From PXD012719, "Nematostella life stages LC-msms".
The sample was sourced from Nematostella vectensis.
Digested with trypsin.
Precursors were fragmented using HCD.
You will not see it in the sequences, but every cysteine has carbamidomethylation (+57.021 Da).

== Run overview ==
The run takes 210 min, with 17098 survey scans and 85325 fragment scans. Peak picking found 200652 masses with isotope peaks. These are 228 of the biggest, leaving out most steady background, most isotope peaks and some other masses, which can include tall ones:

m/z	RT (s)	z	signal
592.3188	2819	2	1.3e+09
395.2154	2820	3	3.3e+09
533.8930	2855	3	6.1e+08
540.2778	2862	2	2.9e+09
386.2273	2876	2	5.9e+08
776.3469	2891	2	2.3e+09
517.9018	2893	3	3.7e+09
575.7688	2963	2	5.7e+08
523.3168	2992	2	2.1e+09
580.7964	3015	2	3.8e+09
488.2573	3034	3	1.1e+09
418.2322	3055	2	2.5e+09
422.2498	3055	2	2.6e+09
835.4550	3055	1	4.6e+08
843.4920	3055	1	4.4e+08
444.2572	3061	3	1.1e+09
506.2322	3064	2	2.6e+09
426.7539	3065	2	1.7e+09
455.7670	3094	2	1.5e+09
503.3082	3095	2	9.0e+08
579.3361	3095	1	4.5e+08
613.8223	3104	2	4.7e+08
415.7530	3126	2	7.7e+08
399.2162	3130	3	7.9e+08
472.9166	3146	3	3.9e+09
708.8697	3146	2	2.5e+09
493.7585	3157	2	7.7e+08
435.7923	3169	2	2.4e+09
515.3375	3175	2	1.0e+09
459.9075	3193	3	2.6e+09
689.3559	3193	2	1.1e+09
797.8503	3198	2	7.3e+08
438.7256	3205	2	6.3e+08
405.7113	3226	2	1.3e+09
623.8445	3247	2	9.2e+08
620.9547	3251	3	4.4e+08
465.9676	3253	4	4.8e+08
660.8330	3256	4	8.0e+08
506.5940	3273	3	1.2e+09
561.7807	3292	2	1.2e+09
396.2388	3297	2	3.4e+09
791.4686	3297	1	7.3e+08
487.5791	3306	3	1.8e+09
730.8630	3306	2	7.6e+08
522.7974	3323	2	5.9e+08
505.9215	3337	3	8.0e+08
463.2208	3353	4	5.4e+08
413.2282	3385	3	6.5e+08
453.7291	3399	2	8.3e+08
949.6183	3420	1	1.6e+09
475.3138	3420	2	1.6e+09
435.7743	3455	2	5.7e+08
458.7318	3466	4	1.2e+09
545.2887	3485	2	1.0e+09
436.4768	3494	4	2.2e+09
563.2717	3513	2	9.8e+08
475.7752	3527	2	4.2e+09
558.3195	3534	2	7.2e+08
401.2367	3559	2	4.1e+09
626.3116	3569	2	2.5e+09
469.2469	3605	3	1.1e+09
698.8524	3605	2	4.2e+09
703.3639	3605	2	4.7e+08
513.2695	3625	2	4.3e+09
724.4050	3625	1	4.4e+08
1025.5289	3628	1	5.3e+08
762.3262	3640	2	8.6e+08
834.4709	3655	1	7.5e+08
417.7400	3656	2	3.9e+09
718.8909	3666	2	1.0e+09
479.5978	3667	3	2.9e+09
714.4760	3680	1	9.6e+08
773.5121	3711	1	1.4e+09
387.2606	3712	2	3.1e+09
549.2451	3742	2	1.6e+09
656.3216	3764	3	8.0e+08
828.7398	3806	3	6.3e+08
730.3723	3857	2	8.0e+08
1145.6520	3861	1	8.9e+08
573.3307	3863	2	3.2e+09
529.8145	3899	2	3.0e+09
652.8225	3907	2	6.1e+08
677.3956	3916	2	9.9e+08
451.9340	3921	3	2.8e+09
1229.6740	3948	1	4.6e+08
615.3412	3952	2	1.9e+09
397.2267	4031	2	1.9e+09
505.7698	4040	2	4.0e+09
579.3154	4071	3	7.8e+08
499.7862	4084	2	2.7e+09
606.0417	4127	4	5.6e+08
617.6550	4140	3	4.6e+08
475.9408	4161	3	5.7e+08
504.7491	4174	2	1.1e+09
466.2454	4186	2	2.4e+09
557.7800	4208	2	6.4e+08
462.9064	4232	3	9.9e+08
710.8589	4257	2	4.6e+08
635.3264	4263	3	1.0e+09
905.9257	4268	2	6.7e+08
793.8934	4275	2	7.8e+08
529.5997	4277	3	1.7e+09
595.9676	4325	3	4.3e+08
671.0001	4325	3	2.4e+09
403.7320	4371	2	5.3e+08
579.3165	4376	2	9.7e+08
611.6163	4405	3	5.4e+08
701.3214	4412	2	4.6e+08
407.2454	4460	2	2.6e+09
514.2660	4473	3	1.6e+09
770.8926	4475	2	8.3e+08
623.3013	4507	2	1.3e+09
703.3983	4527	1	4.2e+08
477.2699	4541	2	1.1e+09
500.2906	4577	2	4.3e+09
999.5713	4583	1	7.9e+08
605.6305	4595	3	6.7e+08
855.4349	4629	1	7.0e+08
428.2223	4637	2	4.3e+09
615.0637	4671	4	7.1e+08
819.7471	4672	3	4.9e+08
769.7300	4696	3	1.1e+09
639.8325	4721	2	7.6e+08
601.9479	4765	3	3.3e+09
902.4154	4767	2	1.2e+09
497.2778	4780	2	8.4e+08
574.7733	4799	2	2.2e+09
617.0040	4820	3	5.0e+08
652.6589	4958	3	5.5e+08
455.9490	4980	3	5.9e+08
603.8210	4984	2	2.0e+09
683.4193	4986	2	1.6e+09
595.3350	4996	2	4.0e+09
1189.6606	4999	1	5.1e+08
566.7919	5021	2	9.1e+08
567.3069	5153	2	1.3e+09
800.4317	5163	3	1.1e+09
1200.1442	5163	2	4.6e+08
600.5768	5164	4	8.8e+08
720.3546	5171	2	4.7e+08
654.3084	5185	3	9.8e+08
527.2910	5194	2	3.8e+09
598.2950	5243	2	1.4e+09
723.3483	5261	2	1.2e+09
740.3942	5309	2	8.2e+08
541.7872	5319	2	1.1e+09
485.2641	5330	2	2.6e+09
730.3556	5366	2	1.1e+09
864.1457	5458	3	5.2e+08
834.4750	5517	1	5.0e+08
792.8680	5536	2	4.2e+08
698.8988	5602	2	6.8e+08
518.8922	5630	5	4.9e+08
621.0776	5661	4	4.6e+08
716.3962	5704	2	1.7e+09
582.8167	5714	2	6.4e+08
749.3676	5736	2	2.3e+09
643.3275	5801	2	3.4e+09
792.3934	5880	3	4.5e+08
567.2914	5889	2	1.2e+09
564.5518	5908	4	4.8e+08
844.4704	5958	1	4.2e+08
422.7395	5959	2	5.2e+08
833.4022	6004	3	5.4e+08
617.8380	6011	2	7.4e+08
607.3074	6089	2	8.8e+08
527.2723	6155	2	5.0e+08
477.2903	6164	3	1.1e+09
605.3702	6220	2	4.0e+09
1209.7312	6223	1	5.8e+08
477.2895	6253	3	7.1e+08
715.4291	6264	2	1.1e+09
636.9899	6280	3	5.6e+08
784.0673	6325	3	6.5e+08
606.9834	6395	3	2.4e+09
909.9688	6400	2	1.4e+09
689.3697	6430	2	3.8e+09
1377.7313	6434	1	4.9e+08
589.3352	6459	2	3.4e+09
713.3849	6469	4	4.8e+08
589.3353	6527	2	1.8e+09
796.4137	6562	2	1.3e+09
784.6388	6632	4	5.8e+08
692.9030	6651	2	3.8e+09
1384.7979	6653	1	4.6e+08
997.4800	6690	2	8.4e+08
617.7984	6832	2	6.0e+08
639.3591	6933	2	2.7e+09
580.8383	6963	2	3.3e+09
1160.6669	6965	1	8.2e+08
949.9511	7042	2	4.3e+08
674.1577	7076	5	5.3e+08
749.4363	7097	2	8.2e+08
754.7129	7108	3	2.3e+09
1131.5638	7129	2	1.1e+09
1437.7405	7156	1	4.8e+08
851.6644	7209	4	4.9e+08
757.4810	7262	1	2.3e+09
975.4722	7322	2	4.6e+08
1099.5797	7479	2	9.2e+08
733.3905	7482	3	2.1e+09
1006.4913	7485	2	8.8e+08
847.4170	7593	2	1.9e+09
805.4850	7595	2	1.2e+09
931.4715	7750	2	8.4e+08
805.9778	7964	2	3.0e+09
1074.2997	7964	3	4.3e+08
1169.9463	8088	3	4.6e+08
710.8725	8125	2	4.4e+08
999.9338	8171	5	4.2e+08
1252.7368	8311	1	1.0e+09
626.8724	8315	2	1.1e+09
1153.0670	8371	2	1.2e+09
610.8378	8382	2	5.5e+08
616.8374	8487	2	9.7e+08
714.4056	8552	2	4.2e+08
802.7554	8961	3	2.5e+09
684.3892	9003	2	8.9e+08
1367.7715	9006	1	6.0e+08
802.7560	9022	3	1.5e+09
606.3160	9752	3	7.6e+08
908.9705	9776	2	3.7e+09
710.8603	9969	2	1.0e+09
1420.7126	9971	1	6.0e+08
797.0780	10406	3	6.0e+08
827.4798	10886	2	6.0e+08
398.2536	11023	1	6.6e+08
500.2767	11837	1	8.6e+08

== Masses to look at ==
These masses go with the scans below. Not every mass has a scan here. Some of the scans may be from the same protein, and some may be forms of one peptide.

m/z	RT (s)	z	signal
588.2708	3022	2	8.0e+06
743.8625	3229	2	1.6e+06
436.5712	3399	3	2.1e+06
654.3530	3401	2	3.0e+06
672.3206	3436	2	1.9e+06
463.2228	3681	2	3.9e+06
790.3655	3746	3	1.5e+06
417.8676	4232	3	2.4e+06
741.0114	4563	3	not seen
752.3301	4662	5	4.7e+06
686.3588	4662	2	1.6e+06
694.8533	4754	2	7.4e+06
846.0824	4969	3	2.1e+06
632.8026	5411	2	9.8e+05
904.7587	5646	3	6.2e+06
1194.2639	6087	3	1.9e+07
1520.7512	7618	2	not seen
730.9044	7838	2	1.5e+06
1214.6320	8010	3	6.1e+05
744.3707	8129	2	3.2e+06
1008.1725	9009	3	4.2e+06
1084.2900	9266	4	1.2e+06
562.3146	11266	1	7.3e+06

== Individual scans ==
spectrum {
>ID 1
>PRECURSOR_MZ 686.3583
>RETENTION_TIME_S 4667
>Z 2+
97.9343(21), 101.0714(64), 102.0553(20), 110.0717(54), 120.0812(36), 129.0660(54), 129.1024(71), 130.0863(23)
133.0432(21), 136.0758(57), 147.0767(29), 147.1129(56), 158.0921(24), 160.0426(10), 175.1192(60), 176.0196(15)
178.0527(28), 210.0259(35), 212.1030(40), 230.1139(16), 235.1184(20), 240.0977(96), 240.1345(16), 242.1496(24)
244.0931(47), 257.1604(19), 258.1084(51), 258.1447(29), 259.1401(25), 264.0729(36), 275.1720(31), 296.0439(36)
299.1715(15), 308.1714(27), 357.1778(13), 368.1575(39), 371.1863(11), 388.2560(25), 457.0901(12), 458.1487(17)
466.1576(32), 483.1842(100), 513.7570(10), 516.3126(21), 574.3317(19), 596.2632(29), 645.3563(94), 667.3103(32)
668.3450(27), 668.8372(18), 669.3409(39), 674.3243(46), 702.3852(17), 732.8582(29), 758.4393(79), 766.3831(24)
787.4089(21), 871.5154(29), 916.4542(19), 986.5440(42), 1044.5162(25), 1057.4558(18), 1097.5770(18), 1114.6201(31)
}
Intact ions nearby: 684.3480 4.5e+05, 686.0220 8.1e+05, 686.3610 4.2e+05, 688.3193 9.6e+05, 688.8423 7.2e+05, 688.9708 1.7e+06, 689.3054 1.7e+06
Peak assignments:
y(1): 147.1129
y(2): 275.1720
y(3): 388.2560
y(4): 516.3126
y(5): 645.3563
y(6): 758.4393
y(7): 871.5154
y(8): 986.5440
y(9): 1114.6201
b(2): 258.1084
y(1)-H2O: 129.1024
y(1)-NH3: 130.0863
y(2)-H2O: 257.1604
y(2)-NH3: 258.1447
y(9)-NH3: 1097.5770
b(2)-H2O: 240.0977
b(3)-H2O: 368.1575
b(4)-H2O: 483.1842
b(5)-H2O: 596.2632
a(1): 102.0553
a(2): 230.1139
int(QDL): 357.1778
immonium Q: 101.0714
Putative peptide: EQQDLIEQLQK
Match confidence: 99%
Close rivals: none
Protein: Uncharacterized protein (NEMVEDRAFT_v1g201448, A7RSG6)

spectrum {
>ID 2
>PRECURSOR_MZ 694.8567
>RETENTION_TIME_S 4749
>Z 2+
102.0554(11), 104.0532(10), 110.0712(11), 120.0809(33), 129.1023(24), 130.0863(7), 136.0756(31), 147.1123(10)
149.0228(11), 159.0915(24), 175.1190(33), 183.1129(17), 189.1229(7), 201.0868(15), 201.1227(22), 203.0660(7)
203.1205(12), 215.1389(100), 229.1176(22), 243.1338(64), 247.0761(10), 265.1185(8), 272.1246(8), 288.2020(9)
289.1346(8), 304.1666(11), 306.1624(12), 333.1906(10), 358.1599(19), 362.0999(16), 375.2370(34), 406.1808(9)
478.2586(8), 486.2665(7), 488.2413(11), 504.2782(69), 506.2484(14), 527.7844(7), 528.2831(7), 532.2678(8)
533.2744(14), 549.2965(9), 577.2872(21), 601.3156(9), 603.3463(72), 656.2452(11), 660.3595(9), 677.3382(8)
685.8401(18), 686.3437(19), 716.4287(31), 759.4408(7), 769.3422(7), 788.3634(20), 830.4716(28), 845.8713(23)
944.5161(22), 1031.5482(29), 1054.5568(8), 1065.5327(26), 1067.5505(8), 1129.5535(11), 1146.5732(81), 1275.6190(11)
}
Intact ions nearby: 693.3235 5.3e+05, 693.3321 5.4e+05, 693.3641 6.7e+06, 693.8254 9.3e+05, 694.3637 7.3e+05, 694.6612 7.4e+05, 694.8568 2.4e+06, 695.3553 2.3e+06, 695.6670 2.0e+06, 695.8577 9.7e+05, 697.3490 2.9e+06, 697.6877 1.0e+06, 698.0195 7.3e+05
Peak assignments:
y(1): 175.1190
y(2): 288.2020
y(3): 375.2370
y(4): 504.2782
y(5): 603.3463
y(6): 716.4287
y(7): 830.4716
y(8): 944.5161
y(9): 1031.5482
y(10): 1146.5732
y(11): 1275.6190
b(2): 243.1338
b(3): 358.1599
y(4)-H2O: 486.2665
y(10)-NH3: 1129.5535
b(7)-NH3: 769.3422
a(2): 215.1389
precursor-NH3++: 686.3437
int(SL-H2O): 183.1129
int(SL): 201.1227
int(DS): 203.0660
int(VE): 229.1176
immonium E: 102.0554
Putative peptide: LEDSNNLVESLR
Match confidence: 99%
Close rivals: none
Protein: Myosin motor domain-containing protein (NEMVEDRAFT_v1g60683, A7RUF8)

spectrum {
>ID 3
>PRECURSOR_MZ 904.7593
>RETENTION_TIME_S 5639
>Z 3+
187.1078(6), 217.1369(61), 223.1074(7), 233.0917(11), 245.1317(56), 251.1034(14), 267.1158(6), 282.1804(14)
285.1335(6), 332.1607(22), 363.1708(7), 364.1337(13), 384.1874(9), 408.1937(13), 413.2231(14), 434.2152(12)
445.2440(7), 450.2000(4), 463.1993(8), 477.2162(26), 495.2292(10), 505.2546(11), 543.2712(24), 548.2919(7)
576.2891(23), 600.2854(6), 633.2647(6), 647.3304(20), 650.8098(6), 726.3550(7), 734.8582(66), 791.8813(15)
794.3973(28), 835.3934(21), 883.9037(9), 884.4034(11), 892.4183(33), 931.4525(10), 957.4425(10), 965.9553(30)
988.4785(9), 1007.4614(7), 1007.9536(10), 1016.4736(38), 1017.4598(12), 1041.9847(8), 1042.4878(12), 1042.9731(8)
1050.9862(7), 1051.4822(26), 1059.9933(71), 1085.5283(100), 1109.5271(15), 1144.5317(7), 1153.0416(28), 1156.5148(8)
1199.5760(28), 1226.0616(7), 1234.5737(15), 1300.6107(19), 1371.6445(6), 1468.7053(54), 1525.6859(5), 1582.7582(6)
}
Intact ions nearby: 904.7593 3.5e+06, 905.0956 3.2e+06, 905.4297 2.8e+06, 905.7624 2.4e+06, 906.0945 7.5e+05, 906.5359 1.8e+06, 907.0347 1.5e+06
Peak assignments:
y(3): 434.2152
y(4): 505.2546
y(5): 576.2891
y(6): 647.3304
y(7): 794.3973
y(8): 931.4525
y(9): 988.4785
y(10): 1085.5283
y(10)++: 543.2712
y(11): 1199.5760
y(11)++: 600.2854
y(12): 1300.6107
y(12)++: 650.8098
y(13): 1371.6445
y(14): 1468.7053
y(14)++: 734.8582
y(15): 1582.7582
y(15)++: 791.8813
y(16)++: 835.3934
y(17)++: 892.4183
y(18)++: 965.9553
y(19)++: 1016.4736
y(20)++: 1059.9933
y(21)++: 1109.5271
y(22)++: 1153.0416
y(23)++: 1234.5737
b(2): 245.1317
b(3): 408.1937
b(4): 495.2292
y(14)-NH3++: 726.3550
y(17)-NH3++: 883.9037
y(18)-NH3++: 957.4425
y(19)-H2O++: 1007.4614
y(19)-NH3++: 1007.9536
y(20)-H2O++: 1050.9862
y(20)-NH3++: 1051.4822
y(22)-NH3++: 1144.5317
y(23)-NH3++: 1226.0616
b(4)-H2O: 477.2162
a(2): 217.1369
int(SV): 187.1078
int(YS-CO): 223.1074
int(YS-H2O): 233.0917
int(YS): 251.1034
int(HF): 285.1335
int(NPAT): 384.1874
int(STFN): 450.2000
y(17)-NH3++ isotope: 884.4034
Putative peptide: LMYSVSTFNSNPATNPGHFAAAMQR
Match confidence: 99%
Close rivals: none
Protein: Choline/carnitine acyltransferase domain-containing protein (NEMVEDRAFT_v1g95805, A7RW65)

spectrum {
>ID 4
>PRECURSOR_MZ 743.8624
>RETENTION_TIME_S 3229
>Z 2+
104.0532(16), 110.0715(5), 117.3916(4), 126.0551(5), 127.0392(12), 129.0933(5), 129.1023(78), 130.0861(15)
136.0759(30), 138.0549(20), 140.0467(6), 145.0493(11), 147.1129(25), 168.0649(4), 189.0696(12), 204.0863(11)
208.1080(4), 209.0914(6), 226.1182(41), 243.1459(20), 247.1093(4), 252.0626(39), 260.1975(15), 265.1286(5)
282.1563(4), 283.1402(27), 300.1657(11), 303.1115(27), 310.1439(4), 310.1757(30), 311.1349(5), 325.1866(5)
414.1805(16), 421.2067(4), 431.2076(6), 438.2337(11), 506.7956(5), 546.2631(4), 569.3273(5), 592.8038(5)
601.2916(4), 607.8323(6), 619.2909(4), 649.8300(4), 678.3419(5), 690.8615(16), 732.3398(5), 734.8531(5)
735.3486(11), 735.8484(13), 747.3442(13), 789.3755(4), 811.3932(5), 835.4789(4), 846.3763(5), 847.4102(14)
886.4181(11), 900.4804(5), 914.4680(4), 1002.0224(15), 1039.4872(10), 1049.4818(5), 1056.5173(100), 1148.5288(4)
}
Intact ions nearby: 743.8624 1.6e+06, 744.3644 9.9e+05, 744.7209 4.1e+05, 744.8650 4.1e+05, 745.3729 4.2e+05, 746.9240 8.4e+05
Peak assignments:
y(1): 147.1129
y(2): 310.1757
y(3): 438.2337
y(4): 601.2916
y(5): 732.3398
y(6): 846.3763
y(8): 1056.5173
y(9)++: 592.8038
y(10)++: 649.8300
y(11)++: 678.3419
b(2): 189.0696
b(3): 303.1115
b(4): 431.2076
b(8): 886.4181
b(9): 1049.4818
y(1)-H2O: 129.1023
y(1)-NH3: 130.0861
y(3)-NH3: 421.2067
y(8)-NH3: 1039.4872
b(4)-NH3: 414.1805
precursor-H2O++: 734.8531
precursor-NH3++: 735.3486
int(NK): 243.1459
int(GNK): 300.1657
int(PLN): 325.1866
int(PLNMY): 619.2909
int(PLNMYQ): 747.3442
immonium M: 104.0532
immonium Y: 136.0759
precursor-NH3++ isotope: 735.8484
Putative peptide: MGNKPLNMYQYK
Match confidence: 99%
Close rivals: none
Protein: a variant or close relative of Choline/carnitine acyltransferase domain-containing protein (NEMVEDRAFT_v1g95805, A7RW65)

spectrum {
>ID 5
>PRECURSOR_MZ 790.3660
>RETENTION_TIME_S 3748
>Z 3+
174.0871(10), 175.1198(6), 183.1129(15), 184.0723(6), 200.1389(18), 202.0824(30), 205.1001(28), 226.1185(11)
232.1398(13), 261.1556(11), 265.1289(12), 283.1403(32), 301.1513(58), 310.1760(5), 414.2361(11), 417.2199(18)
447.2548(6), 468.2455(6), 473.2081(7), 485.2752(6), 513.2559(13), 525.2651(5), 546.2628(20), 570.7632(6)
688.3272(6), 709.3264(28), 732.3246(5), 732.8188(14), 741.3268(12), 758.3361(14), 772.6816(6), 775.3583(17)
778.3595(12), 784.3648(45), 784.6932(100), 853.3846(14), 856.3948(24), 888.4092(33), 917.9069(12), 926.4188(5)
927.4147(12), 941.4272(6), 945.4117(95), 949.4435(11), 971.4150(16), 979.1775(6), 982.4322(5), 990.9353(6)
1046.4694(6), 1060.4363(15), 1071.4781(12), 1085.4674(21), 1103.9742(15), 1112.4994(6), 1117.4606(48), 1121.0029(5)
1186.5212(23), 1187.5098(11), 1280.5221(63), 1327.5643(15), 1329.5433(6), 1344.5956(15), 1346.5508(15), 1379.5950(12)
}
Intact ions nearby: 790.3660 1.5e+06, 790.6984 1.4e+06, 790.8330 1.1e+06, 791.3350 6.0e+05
Peak assignments:
y(2): 261.1556
y(6): 775.3583
y(8)++: 513.2559
y(9)++: 570.7632
y(15)++: 949.4435
y(17)++: 1071.4781
y(18)++: 1121.0029
b(11): 1344.5956
b(12)++: 741.3268
b(15)++: 926.4188
b(16)++: 990.9353
y(6)-NH3: 758.3361
y(18)-NH3++: 1112.4994
b(11)-NH3: 1327.5643
b(12)-H2O++: 732.3246
b(12)-NH3++: 732.8188
b(14)-NH3++: 853.3846
b(15)-NH3++: 917.9069
b(16)-NH3++: 982.4322
b(17)-NH3++: 1046.4694
a(2): 200.1389
precursor-H2O+++: 784.3648
precursor-NH3+++: 784.6932
Putative peptide: QVEDERTELEDHLQEEQNK
Match confidence: 99%
Close rivals: none
Protein: Myosin motor domain-containing protein (NEMVEDRAFT_v1g60683, A7RUF8)

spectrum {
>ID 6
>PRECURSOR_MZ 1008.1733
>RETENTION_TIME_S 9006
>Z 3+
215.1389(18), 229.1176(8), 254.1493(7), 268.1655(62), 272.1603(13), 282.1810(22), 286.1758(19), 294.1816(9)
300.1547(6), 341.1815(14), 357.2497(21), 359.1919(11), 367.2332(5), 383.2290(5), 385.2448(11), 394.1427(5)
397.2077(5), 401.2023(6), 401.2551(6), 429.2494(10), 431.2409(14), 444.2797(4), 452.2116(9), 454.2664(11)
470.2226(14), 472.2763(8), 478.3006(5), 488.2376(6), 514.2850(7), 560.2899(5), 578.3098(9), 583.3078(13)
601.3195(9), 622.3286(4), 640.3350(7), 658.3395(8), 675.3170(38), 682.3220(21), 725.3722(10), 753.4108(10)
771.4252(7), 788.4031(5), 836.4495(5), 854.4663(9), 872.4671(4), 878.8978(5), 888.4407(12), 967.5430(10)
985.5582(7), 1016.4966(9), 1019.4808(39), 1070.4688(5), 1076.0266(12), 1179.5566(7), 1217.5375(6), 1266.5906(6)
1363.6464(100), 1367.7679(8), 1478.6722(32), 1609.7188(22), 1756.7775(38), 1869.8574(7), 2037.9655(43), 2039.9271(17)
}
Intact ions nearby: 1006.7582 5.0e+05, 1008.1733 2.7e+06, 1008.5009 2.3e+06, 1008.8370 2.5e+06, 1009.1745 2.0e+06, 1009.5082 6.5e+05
Peak assignments:
y(2): 294.1816
y(3): 431.2409
y(4): 578.3098
y(5): 725.3722
y(6): 888.4407
y(7): 1016.4966
y(8): 1179.5566
y(9): 1266.5906
y(10): 1363.6464
y(10)++: 682.3220
y(11): 1478.6722
y(12): 1609.7188
y(13): 1756.7775
y(13)++: 878.8978
y(14): 1869.8574
y(16): 2037.9655
y(16)++: 1019.4808
y(17)++: 1076.0266
b(2): 215.1389
b(3): 286.1758
b(4): 385.2448
b(5): 514.2850
b(6): 601.3195
b(7): 658.3395
b(8): 771.4252
b(9): 872.4671
b(10): 985.5582
b(3)-H2O: 268.1655
b(4)-H2O: 367.2332
b(6)-H2O: 583.3078
b(7)-H2O: 640.3350
b(8)-H2O: 753.4108
b(9)-H2O: 854.4663
b(10)-H2O: 967.5430
a(4): 357.2497
int(VE): 229.1176
int(TAV-H2O): 254.1493
int(TAV): 272.1603
int(LPA): 282.1810
int(AVE): 300.1547
int(SGIT): 359.1919
int(TLPA): 383.2290
int(FMD): 394.1427
int(TAVE): 401.2023
int(PAIF): 429.2494
int(PAIFM): 560.2899
int(PAIFMD): 675.3170
Putative peptide: LTAVESGITLPAIFMDPSYQYFFHFK
Match confidence: 99%
Close rivals: none
Protein: Choline/carnitine acyltransferase domain-containing protein (NEMVEDRAFT_v1g95805, A7RW65)

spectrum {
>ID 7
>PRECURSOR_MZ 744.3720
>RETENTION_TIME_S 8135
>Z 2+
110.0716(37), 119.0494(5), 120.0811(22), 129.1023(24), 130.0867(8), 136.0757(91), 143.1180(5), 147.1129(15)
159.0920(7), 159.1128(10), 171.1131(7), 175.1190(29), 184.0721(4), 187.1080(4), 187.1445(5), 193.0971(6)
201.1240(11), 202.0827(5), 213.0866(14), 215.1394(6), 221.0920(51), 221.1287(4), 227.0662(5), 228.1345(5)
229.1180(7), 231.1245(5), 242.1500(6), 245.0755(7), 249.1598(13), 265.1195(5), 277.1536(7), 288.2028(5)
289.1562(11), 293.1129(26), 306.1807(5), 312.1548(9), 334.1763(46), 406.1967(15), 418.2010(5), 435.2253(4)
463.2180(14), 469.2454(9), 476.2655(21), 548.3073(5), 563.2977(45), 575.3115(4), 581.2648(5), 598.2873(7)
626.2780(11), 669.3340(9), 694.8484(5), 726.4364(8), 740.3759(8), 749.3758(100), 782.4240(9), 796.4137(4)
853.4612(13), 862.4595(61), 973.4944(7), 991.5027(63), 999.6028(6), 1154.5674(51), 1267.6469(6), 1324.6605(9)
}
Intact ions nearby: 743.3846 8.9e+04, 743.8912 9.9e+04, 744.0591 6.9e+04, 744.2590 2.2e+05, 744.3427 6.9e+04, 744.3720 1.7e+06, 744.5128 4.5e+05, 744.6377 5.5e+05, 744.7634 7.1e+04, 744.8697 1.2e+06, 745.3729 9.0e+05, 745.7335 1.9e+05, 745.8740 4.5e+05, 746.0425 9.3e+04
Peak assignments:
y(1): 175.1190
y(2): 288.2028
y(4): 476.2655
y(5): 563.2977
y(6): 749.3758
y(7): 862.4595
y(8): 991.5027
y(9): 1154.5674
y(10): 1267.6469
y(11): 1324.6605
b(2): 221.0920
b(3): 334.1763
b(5): 626.2780
y(8)-H2O: 973.4944
a(2): 193.0971
a(3): 306.1807
a(5): 598.2873
int(GL-CO): 143.1180
int(GL): 171.1131
int(LY-CO): 249.1598
int(YE-CO): 265.1195
int(LY): 277.1536
int(YE): 293.1129
int(LYE): 406.1967
int(GLYE): 463.2180
immonium Y: 136.0757
immonium W: 159.0920
Putative peptide: YGLYEIWSGMLR
Match confidence: 99%
Close rivals: none
Protein: Mitochondrial dicarboxylate carrier (NEMVEDRAFT_v1g189804, A7SH35)

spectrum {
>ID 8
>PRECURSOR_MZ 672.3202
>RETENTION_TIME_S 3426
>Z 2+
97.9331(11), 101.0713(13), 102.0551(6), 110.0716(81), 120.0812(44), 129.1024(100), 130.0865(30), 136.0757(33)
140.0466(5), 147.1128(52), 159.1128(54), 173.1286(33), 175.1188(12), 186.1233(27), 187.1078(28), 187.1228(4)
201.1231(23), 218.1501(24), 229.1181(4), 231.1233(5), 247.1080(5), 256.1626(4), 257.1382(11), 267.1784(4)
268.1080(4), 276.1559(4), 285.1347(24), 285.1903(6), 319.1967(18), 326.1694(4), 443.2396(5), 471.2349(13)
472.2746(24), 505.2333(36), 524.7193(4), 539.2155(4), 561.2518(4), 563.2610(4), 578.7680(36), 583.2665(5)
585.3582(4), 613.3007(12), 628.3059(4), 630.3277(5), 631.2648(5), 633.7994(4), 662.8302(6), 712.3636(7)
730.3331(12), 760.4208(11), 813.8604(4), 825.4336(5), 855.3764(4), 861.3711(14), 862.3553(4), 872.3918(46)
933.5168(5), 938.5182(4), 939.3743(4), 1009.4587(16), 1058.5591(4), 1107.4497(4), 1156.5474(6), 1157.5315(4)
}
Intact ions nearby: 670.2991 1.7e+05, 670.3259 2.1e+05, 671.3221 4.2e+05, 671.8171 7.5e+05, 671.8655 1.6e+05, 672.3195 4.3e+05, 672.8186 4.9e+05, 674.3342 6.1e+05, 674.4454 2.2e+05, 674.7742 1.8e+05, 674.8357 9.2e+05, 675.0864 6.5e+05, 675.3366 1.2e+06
Peak assignments:
y(1): 147.1128
y(2): 218.1501
y(3): 319.1967
y(5): 613.3007
y(6): 712.3636
y(7): 872.3918
y(8): 1009.4587
y(8)++: 505.2333
y(9)++: 578.7680
y(10)++: 628.3059
b(2): 187.1078
b(4): 471.2349
b(5): 631.2648
b(6): 730.3331
b(7): 861.3711
y(1)-H2O: 129.1024
y(1)-NH3: 130.0865
y(2)-NH3: 201.1231
y(7)-NH3: 855.3764
a(2): 159.1128
a(4): 443.2396
int(FH-CO): 257.1382
int(FH): 285.1347
immonium H: 110.0716
immonium F: 120.0812
immonium Y: 136.0757
Putative peptide: SVFHCVMYTAK with an M+1 precursor
Match confidence: 99%
Close rivals: none
Protein: Mitochondrial dicarboxylate carrier (NEMVEDRAFT_v1g189804, A7SH35)

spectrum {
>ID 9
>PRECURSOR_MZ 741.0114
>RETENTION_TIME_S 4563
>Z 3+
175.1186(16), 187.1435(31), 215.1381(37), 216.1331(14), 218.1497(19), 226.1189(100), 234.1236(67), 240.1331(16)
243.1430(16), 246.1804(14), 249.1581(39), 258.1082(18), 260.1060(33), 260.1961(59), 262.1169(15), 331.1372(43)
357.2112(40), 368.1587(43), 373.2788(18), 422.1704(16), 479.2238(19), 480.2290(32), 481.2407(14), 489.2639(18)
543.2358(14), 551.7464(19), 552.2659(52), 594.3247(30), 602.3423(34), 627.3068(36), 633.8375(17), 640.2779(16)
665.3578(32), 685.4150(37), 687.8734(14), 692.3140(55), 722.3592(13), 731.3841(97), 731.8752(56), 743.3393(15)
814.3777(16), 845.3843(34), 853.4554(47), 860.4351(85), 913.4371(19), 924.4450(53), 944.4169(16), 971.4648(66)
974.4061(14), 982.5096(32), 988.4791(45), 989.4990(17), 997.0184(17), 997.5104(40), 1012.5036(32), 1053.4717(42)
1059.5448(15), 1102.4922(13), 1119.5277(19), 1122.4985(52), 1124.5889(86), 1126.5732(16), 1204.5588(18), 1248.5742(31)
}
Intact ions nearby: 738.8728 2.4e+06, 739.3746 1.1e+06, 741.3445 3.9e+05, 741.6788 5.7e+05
Peak assignments:
y(2): 246.1804
y(4): 489.2639
y(5): 602.3423
y(6): 731.3841
y(7): 860.4351
y(8): 988.4791
y(9): 1119.5277
y(10): 1248.5742
b(2): 216.1331
b(7): 845.3843
b(9): 1102.4922
b(9)++: 551.7464
y(3)-NH3: 357.2112
y(8)-NH3: 971.4648
b(9)-NH3++: 543.2358
Putative peptide: SKQNQQMQEMQEELDQVK
Match confidence: 99%
Close rivals: none
Protein: Myosin motor domain-containing protein (NEMVEDRAFT_v1g60683, A7RUF8)

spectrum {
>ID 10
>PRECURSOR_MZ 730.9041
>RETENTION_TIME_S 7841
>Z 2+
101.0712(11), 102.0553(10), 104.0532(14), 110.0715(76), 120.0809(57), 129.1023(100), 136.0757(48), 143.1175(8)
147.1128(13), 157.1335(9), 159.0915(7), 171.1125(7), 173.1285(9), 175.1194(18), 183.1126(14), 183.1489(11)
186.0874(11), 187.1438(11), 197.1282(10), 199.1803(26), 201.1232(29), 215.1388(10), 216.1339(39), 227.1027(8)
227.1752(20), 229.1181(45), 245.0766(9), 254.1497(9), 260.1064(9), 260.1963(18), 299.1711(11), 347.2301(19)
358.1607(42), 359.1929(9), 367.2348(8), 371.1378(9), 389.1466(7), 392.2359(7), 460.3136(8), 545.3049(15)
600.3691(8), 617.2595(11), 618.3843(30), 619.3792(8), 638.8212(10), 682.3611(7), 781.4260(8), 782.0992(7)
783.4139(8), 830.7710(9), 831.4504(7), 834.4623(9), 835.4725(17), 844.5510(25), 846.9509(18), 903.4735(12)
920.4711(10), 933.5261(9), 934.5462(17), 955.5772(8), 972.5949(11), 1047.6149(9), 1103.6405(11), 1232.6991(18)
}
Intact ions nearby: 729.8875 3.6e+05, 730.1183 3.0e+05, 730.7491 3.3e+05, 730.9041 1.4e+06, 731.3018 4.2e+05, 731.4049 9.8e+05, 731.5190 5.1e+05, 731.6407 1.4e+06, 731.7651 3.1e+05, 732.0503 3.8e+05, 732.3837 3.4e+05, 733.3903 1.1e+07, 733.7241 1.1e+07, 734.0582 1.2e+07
Peak assignments:
y(2): 260.1963
y(3): 347.2301
y(4): 460.3136
y(6): 618.3843
y(8): 844.5510
y(10): 1103.6405
y(11): 1232.6991
b(2): 229.1181
b(3): 358.1607
b(5): 617.2595
y(6)-H2O: 600.3691
y(9)-NH3: 955.5772
a(2): 201.1232
int(GTIS): 359.1929
int(EMQ-H2O): 371.1378
int(EMQ): 389.1466
immonium Q: 101.0712
immonium E: 102.0553
immonium M: 104.0532
Putative peptide: LDEMQLLGTISKI
Match confidence: 99%
Close rivals: none
Protein: Choline/carnitine acyltransferase domain-containing protein (NEMVEDRAFT_v1g95805, A7RW65)

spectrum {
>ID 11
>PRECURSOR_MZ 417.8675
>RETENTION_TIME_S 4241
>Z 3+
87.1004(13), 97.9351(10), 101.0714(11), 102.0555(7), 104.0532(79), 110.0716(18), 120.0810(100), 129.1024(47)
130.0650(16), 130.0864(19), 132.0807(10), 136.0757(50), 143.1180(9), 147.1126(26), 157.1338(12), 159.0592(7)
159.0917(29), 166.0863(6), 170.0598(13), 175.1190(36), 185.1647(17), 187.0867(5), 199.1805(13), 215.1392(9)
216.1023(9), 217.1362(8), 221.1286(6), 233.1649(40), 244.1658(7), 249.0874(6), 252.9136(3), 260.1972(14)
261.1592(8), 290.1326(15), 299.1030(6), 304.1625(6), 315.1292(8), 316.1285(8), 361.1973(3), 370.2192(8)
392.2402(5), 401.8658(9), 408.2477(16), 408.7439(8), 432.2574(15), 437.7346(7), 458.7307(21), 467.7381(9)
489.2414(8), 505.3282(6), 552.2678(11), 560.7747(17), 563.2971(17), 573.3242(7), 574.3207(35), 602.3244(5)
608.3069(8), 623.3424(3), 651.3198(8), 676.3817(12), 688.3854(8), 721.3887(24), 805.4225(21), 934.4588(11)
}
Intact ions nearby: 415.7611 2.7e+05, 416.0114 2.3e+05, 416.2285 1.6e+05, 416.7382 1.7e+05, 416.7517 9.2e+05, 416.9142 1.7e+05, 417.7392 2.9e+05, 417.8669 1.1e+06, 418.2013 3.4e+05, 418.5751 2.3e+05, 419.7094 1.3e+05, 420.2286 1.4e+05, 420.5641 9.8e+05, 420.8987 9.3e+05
Peak assignments:
y(1): 175.1190
y(2): 304.1625
y(3): 432.2574
y(4): 563.2971
y(5): 676.3817
y(6): 805.4225
y(7): 934.4588
y(7)++: 467.7381
y(8)++: 560.7747
y(7)-H2O++: 458.7307
y(8)-NH3++: 552.2678
a(2): 290.1326
immonium E: 102.0555
immonium M: 104.0532
immonium W: 159.0917
Putative peptide: MWEEIMKER
Match confidence: 99%
Close rivals: none
Protein: Choline/carnitine acyltransferase domain-containing protein (NEMVEDRAFT_v1g95805, A7RW65)

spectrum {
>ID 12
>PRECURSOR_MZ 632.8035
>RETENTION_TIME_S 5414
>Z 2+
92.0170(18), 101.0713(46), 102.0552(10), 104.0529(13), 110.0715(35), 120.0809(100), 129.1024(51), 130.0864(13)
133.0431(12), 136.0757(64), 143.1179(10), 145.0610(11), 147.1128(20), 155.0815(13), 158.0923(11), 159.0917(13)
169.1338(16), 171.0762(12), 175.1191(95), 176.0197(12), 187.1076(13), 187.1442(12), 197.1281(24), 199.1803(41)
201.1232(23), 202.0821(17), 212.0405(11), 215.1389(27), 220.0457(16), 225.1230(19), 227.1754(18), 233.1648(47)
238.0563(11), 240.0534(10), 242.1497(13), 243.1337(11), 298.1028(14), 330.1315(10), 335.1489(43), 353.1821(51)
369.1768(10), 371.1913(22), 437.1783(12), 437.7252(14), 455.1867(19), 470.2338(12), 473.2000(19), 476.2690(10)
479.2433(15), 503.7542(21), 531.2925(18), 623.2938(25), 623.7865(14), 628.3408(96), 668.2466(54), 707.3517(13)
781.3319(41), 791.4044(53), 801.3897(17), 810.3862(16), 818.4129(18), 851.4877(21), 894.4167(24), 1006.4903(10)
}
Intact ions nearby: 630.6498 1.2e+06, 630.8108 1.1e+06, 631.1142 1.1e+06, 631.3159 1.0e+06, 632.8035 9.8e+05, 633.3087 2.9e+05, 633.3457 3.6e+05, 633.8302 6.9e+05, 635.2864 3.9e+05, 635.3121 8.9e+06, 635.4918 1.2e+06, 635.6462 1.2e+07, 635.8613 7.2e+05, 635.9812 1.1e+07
Peak assignments:
y(1): 175.1191
y(2): 335.1489
y(5): 668.2466
y(6): 781.3319
y(7): 894.4167
b(2): 243.1337
b(3): 371.1913
y(1)-NH3: 158.0923
b(2)-H2O: 225.1230
b(3)-H2O: 353.1821
a(1): 102.0552
a(2): 215.1389
immonium Q: 101.0713
immonium M: 104.0529
immonium C(cam): 133.0431
Putative peptide: ELQLLSMDCR
Match confidence: 99%
Close rivals: none
Protein: Ubiquitin-protein ligase E3A (NEMVEDRAFT_v1g243312, A7S732)

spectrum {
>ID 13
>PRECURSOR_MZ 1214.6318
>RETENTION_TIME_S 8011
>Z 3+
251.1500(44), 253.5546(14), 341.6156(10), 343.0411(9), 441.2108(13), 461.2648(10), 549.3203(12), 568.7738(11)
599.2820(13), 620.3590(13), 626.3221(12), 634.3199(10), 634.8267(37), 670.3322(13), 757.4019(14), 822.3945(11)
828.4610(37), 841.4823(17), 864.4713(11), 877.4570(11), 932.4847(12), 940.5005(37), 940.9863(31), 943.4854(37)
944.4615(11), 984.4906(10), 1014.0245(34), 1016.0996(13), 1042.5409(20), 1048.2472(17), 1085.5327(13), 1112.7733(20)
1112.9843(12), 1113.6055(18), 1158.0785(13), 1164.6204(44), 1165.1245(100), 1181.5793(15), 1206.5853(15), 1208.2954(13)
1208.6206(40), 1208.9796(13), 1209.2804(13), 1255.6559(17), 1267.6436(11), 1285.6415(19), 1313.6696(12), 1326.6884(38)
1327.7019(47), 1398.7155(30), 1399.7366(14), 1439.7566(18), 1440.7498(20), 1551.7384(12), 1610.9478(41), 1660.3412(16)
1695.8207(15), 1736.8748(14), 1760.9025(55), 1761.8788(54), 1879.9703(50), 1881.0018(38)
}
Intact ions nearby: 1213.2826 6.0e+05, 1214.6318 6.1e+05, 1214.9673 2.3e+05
Peak assignments:
y(5): 549.3203
y(6): 620.3590
y(7): 757.4019
y(8): 828.4610
y(9): 943.4854
y(10): 1042.5409
y(12): 1255.6559
y(13): 1326.6884
y(14): 1439.7566
y(18): 1879.9703
y(18)++: 940.5005
y(19)++: 1014.0245
b(2): 251.1500
b(5): 599.2820
b(6): 670.3322
b(9): 984.4906
b(10): 1085.5327
b(12): 1285.6415
b(13): 1398.7155
b(16): 1760.9025
b(12)-H2O: 1267.6436
b(12)-H2O++: 634.3199
b(12)-NH3++: 634.8267
precursor-NH3+++: 1208.2954
precursor-NH3+++ isotope: 1208.6206
y(13) isotope: 1327.7019
y(14) isotope: 1440.7498
Putative peptide: HLANYASNLTSLLSQFPSQQIANVVDAHASTLTK with an M+2 precursor
Match confidence: 85%
Close rivals: HLANYASNLTSLLSQ(deam)FPSQQIANVVDAHASTLTK with an M+1 precursor - 15%
Protein: Acetyl-CoA carboxylase (NEMVEDRAFT_v1g20079, A7RXZ3)

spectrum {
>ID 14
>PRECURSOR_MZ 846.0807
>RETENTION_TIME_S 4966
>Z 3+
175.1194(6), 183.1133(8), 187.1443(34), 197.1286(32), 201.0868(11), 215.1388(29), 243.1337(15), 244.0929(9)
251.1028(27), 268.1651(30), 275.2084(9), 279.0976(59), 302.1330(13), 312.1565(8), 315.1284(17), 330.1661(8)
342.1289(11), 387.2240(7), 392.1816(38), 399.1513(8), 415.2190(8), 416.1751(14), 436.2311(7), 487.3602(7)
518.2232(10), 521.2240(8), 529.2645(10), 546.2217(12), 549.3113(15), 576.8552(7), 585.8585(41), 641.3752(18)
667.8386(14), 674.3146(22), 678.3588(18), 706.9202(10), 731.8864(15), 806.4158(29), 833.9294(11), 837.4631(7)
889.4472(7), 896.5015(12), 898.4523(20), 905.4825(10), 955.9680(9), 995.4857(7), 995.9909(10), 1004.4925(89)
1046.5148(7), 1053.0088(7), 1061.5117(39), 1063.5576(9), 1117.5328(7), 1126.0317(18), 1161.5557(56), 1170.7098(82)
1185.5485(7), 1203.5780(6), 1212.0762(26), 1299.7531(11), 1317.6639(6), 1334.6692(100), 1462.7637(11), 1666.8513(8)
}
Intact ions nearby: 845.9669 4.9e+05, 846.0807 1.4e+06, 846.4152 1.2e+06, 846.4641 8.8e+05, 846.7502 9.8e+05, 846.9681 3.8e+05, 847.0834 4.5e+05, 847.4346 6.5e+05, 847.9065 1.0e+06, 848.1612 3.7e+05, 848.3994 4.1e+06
Peak assignments:
y(1): 175.1194
y(3): 436.2311
y(4): 549.3113
y(5): 678.3588
y(6): 806.4158
y(7): 905.4825
y(9): 1063.5576
y(12): 1334.6692
y(12)++: 667.8386
y(13): 1462.7637
y(13)++: 731.8864
y(15): 1666.8513
y(15)++: 833.9294
y(16)++: 898.4523
y(17)++: 955.9680
y(18)++: 1004.4925
y(19)++: 1061.5117
y(20)++: 1126.0317
y(21)++: 1161.5557
y(22)++: 1212.0762
b(2): 215.1388
b(4): 415.2190
b(5): 529.2645
y(9)-NH3: 1046.5148
y(16)-H2O++: 889.4472
y(18)-H2O++: 995.4857
y(18)-NH3++: 995.9909
y(19)-NH3++: 1053.0088
y(20)-NH3++: 1117.5328
y(22)-NH3++: 1203.5780
b(2)-H2O: 197.1286
b(3)-H2O: 268.1651
b(11)-NH3: 1185.5485
a(2): 187.1443
a(4): 387.2240
int(AE): 201.0868
int(EL): 243.1337
int(EN): 244.0929
int(TAE): 302.1330
int(AEN): 315.1284
int(PDE): 342.1289
int(PDEG): 399.1513
int(TAEN): 416.1751
int(PDEGF): 546.2217
int(PDEGFK): 674.3146
Putative peptide: ITAENPDEGFKPSSGTVQELNFR
Match confidence: 99%
Close rivals: none
Protein: Acetyl-CoA carboxylase (NEMVEDRAFT_v1g20079, A7RXZ3)

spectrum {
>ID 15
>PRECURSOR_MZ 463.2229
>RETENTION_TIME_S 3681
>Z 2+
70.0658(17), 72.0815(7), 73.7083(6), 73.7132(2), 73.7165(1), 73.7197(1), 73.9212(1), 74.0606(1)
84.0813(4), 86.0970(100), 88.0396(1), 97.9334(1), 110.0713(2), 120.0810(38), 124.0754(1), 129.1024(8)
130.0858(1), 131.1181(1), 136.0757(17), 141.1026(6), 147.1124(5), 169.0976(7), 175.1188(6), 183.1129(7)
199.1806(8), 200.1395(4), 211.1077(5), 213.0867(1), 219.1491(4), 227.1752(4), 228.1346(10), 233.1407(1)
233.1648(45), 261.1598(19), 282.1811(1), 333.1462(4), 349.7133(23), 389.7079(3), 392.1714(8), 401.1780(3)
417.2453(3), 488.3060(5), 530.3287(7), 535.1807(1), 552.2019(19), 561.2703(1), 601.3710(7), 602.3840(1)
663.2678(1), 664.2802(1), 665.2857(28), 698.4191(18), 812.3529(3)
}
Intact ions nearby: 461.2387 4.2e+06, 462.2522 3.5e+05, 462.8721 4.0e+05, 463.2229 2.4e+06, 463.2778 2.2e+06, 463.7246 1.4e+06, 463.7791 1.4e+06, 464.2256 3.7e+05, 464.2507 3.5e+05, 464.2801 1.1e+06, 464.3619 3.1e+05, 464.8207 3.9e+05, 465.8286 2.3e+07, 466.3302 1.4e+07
Peak assignments:
y(1): 175.1188
y(3): 392.1714
y(4): 552.2019
y(5): 665.2857
y(5)++: 333.1462
y(6): 812.3529
b(2): 261.1598
y(4)-NH3: 535.1807
a(2): 233.1648
immonium L/I: 86.0970
immonium F: 120.0810
Putative peptide: LFLCGCR
Match confidence: 98%
Close rivals: none
Protein: Choline/carnitine acyltransferase domain-containing protein (NEMVEDRAFT_v1g95805, A7RW65)
Probable co-eluting peptide: INPALLER, 2+, precursor 463.28. Ions: b(2) 228.1346, y(3) 417.2453, y(4) 530.3287, y(5) 601.3710, y(6) 698.4191

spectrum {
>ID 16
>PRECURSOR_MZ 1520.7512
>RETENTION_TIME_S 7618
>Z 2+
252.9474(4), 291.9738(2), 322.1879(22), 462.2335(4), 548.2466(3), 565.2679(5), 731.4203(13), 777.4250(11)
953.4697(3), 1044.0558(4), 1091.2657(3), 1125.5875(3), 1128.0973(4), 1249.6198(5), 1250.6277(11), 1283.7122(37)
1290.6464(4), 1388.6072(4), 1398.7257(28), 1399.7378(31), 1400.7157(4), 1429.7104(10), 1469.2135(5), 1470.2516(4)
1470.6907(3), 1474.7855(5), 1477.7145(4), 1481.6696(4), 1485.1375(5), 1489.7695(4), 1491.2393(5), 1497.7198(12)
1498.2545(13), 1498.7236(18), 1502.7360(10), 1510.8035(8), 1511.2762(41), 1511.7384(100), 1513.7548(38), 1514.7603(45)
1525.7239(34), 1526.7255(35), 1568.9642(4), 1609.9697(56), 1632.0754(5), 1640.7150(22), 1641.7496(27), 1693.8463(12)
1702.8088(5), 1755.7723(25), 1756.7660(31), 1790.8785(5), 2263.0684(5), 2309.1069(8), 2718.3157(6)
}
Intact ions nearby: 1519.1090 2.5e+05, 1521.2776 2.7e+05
Peak assignments:
y(2): 322.1879
y(4): 565.2679
y(6): 777.4250
y(10): 1249.6198
y(12): 1525.7239
y(14): 1755.7723
b(4): 462.2335
b(6): 731.4203
b(11): 1283.7122
b(12): 1398.7257
b(13): 1513.7548
y(4)-NH3: 548.2466
y(24)-NH3++: 1429.7104
y(10) isotope: 1250.6277
b(12) isotope: 1399.7378
b(13) isotope: 1514.7603
y(12) isotope: 1526.7255
y(14) isotope: 1756.7660
Putative peptide: YLNAIRPLINDDDFENTQELVNEFR with an M+2 precursor
Match confidence: 85%
Close rivals: another sequence or form - 15%
Protein: Choline/carnitine acyltransferase domain-containing protein (NEMVEDRAFT_v1g95805, A7RW65)

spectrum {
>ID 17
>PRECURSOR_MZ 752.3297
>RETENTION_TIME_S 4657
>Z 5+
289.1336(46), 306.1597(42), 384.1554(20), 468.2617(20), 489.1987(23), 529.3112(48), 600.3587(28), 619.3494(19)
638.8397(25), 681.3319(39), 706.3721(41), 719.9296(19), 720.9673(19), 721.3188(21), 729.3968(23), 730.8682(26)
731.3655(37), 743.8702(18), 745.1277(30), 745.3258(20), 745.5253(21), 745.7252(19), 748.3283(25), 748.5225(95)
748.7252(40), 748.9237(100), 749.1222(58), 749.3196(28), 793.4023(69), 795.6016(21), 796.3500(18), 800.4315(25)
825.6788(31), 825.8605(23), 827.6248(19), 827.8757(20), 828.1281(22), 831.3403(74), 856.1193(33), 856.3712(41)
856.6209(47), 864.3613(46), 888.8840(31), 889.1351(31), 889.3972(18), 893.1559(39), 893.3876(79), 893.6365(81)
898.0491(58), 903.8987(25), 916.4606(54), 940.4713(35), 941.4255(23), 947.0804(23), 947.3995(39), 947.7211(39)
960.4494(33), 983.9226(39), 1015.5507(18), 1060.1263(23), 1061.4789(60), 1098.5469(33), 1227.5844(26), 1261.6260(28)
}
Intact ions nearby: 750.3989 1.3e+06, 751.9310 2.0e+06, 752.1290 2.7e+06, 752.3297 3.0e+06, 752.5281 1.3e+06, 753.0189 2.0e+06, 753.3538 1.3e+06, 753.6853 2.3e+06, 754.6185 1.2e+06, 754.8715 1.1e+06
Peak assignments:
y(5): 529.3112
y(6): 600.3587
y(7): 729.3968
y(8): 800.4315
y(9): 960.4494
y(14)++: 825.8605
y(16)++: 903.8987
y(17)++: 983.9226
y(19)+++: 720.9673
y(22)+++: 831.3403
y(23)+++: 864.3613
y(24)+++: 898.0491
y(25)+++: 947.0804
y(28)+++: 1060.1263
a(2): 306.1597
precursor-NH3^5: 748.3283
int(KPNQ): 468.2617
precursor-NH3^5 isotope: 748.5225
precursor-NH3^5 2nd isotope: 748.7252
precursor-NH3^5 3rd isotope: 748.9237
Putative peptide: WFDKPNQFTVSEDGHCGVCYEHTCAEAPTVGR with an M+3 precursor
Match confidence: 85%
Close rivals: another sequence or form - 15%
Protein: Choline/carnitine acyltransferase domain-containing protein (NEMVEDRAFT_v1g95805, A7RW65)

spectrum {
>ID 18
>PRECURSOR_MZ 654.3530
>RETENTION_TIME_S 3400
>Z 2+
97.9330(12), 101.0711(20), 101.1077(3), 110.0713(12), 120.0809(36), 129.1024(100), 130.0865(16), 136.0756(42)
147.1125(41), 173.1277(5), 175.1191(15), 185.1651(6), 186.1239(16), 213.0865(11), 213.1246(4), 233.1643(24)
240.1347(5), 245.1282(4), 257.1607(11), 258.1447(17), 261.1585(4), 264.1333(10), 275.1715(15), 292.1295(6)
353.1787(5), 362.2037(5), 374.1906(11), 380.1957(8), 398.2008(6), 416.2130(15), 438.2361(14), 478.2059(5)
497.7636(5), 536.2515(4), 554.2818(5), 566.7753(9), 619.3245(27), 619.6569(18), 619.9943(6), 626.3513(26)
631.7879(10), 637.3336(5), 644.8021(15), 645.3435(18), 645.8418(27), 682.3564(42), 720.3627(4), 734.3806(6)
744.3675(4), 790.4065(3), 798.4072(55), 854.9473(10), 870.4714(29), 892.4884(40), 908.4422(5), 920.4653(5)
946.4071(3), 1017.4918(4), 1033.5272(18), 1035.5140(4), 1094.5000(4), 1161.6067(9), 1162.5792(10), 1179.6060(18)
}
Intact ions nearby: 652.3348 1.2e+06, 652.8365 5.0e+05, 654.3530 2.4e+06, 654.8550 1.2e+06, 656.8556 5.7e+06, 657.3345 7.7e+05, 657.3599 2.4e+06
Peak assignments:
y(1): 147.1125
y(2): 275.1715
y(3): 438.2361
y(5): 682.3564
y(7): 892.4884
y(10): 1179.6060
b(2): 186.1239
b(4): 416.2130
b(6): 626.3513
b(7)++: 362.2037
b(8): 870.4714
b(9): 1033.5272
b(10): 1161.6067
y(1)-H2O: 129.1024
y(1)-NH3: 130.0865
y(2)-H2O: 257.1607
y(2)-NH3: 258.1447
y(10)-NH3: 1162.5792
b(4)-H2O: 398.2008
a(1): 101.1077
precursor-H2O++: 645.3435
precursor-NH3++: 645.8418
int(PF): 245.1282
int(YQ-CO): 264.1333
int(YQ): 292.1295
int(PFYQ): 536.2515
immonium Q: 101.0711
immonium F: 120.0809
immonium Y: 136.0756
Putative peptide: KGTEPLPFYQK
Match confidence: 99%
Close rivals: none
Protein: Mitochondrial dicarboxylate carrier (NEMVEDRAFT_v1g189804, A7SH35)

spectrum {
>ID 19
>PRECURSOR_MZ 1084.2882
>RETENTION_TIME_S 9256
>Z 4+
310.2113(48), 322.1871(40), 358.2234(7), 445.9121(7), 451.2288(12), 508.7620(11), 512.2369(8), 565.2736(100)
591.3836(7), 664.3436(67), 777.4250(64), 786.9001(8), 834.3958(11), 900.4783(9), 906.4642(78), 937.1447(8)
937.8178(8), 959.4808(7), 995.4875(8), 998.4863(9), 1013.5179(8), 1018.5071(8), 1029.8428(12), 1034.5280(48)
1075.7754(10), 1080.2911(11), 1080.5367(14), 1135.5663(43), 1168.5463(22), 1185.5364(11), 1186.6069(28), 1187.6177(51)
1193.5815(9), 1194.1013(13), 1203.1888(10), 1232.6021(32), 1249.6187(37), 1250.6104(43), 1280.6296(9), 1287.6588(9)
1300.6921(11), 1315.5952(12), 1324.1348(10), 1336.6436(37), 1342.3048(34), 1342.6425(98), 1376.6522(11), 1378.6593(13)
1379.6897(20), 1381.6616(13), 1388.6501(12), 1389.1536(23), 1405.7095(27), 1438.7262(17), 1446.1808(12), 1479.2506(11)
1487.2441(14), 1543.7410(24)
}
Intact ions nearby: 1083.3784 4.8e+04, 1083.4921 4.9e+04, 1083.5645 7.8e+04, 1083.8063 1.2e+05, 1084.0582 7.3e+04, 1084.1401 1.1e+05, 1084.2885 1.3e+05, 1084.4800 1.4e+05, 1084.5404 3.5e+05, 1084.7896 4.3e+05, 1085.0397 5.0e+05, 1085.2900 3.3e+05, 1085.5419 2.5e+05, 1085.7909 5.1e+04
Peak assignments:
y(2): 322.1871
y(3): 451.2288
y(4): 565.2736
y(5): 664.3436
y(6): 777.4250
y(7): 906.4642
y(8): 1034.5280
y(9): 1135.5663
y(10): 1249.6187
y(11): 1378.6593
y(20)++: 1232.6021
y(23)++: 1381.6616
y(25)+++: 1013.5179
y(34)+++: 1342.3048
b(3): 310.2113
b(6): 591.3836
b(11): 1168.5463
b(14)++: 786.9001
b(25)+++: 937.1447
y(8)-H2O++: 508.7620
y(21)-NH3++: 1280.6296
int(PALDD): 512.2369
y(34)+++ isotope: 1342.6425
Putative peptide: LPVPALDDTMDKYLNAIRPLINDDDFENTQELVNEFR
Match confidence: 90%
Close rivals: none
Protein: Choline/carnitine acyltransferase domain-containing protein (NEMVEDRAFT_v1g95805, A7RW65)

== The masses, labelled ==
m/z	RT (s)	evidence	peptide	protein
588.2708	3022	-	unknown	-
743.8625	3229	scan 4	MGNKPLNMYQYK	a variant or close relative of Choline/carnitine acyltransferase domain-containing protein (A7RW65)
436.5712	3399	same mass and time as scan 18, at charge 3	KGTEPLPFYQK	Mitochondrial dicarboxylate carrier (A7SH35)
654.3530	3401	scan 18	KGTEPLPFYQK	Mitochondrial dicarboxylate carrier (A7SH35)
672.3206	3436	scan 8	SVFHCVMYTAK with an M+1 precursor	Mitochondrial dicarboxylate carrier (A7SH35)
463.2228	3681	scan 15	LFLCGCR	Choline/carnitine acyltransferase domain-containing protein (A7RW65)
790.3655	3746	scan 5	QVEDERTELEDHLQEEQNK	Myosin motor domain-containing protein (A7RUF8)
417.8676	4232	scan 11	MWEEIMKER	Choline/carnitine acyltransferase domain-containing protein (A7RW65)
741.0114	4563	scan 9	SKQNQQMQEMQEELDQVK	Myosin motor domain-containing protein (A7RUF8)
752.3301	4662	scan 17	WFDKPNQFTVSEDGHCGVCYEHTCAEAPTVGR with an M+3 precursor	Choline/carnitine acyltransferase domain-containing protein (A7RW65)
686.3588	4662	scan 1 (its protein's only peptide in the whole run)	EQQDLIEQLQK	Uncharacterized protein (A7RSG6) (rests on one peptide)
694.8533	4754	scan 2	LEDSNNLVESLR	Myosin motor domain-containing protein (A7RUF8)
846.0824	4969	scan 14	ITAENPDEGFKPSSGTVQELNFR	Acetyl-CoA carboxylase (A7RXZ3)
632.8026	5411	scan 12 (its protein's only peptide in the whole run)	ELQLLSMDCR	Ubiquitin-protein ligase E3A (A7S732) (rests on one peptide)
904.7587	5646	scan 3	LMYSVSTFNSNPATNPGHFAAAMQR	Choline/carnitine acyltransferase domain-containing protein (A7RW65)
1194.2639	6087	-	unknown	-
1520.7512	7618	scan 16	YLNAIRPLINDDDFENTQELVNEFR with an M+2 precursor	Choline/carnitine acyltransferase domain-containing protein (A7RW65)
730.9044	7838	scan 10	LDEMQLLGTISKI	Choline/carnitine acyltransferase domain-containing protein (A7RW65)
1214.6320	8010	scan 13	HLANYASNLTSLLSQFPSQQIANVVDAHASTLTK with an M+2 precursor	Acetyl-CoA carboxylase (A7RXZ3)
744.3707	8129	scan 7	YGLYEIWSGMLR	Mitochondrial dicarboxylate carrier (A7SH35)
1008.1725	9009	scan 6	LTAVESGITLPAIFMDPSYQYFFHFK	Choline/carnitine acyltransferase domain-containing protein (A7RW65)
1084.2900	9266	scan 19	LPVPALDDTMDKYLNAIRPLINDDDFENTQELVNEFR	Choline/carnitine acyltransferase domain-containing protein (A7RW65)
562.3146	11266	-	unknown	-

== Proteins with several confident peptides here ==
- Scans 2, 5 and 9: 3 peptides of Myosin motor domain-containing protein (NEMVEDRAFT_v1g60683, A7RUF8). These scans cover residues 280-298, 376-387 and 476-493 of its 513 residues.
- Scans 3, 4, 6, 10, 11, 15, 16, 17 and 19: 9 peptides of Choline/carnitine acyltransferase domain-containing protein (NEMVEDRAFT_v1g95805, A7RW65) or of its close relatives.
- Scans 7, 8 and 18: 3 peptides of Mitochondrial dicarboxylate carrier (NEMVEDRAFT_v1g189804, A7SH35). These scans cover residues 92-114 and 249-259 of its 299 residues.
- Scans 13 and 14: 2 peptides of Acetyl-CoA carboxylase (NEMVEDRAFT_v1g20079, A7RXZ3). These scans cover residues 411-433 and 823-856 of its 1093 residues.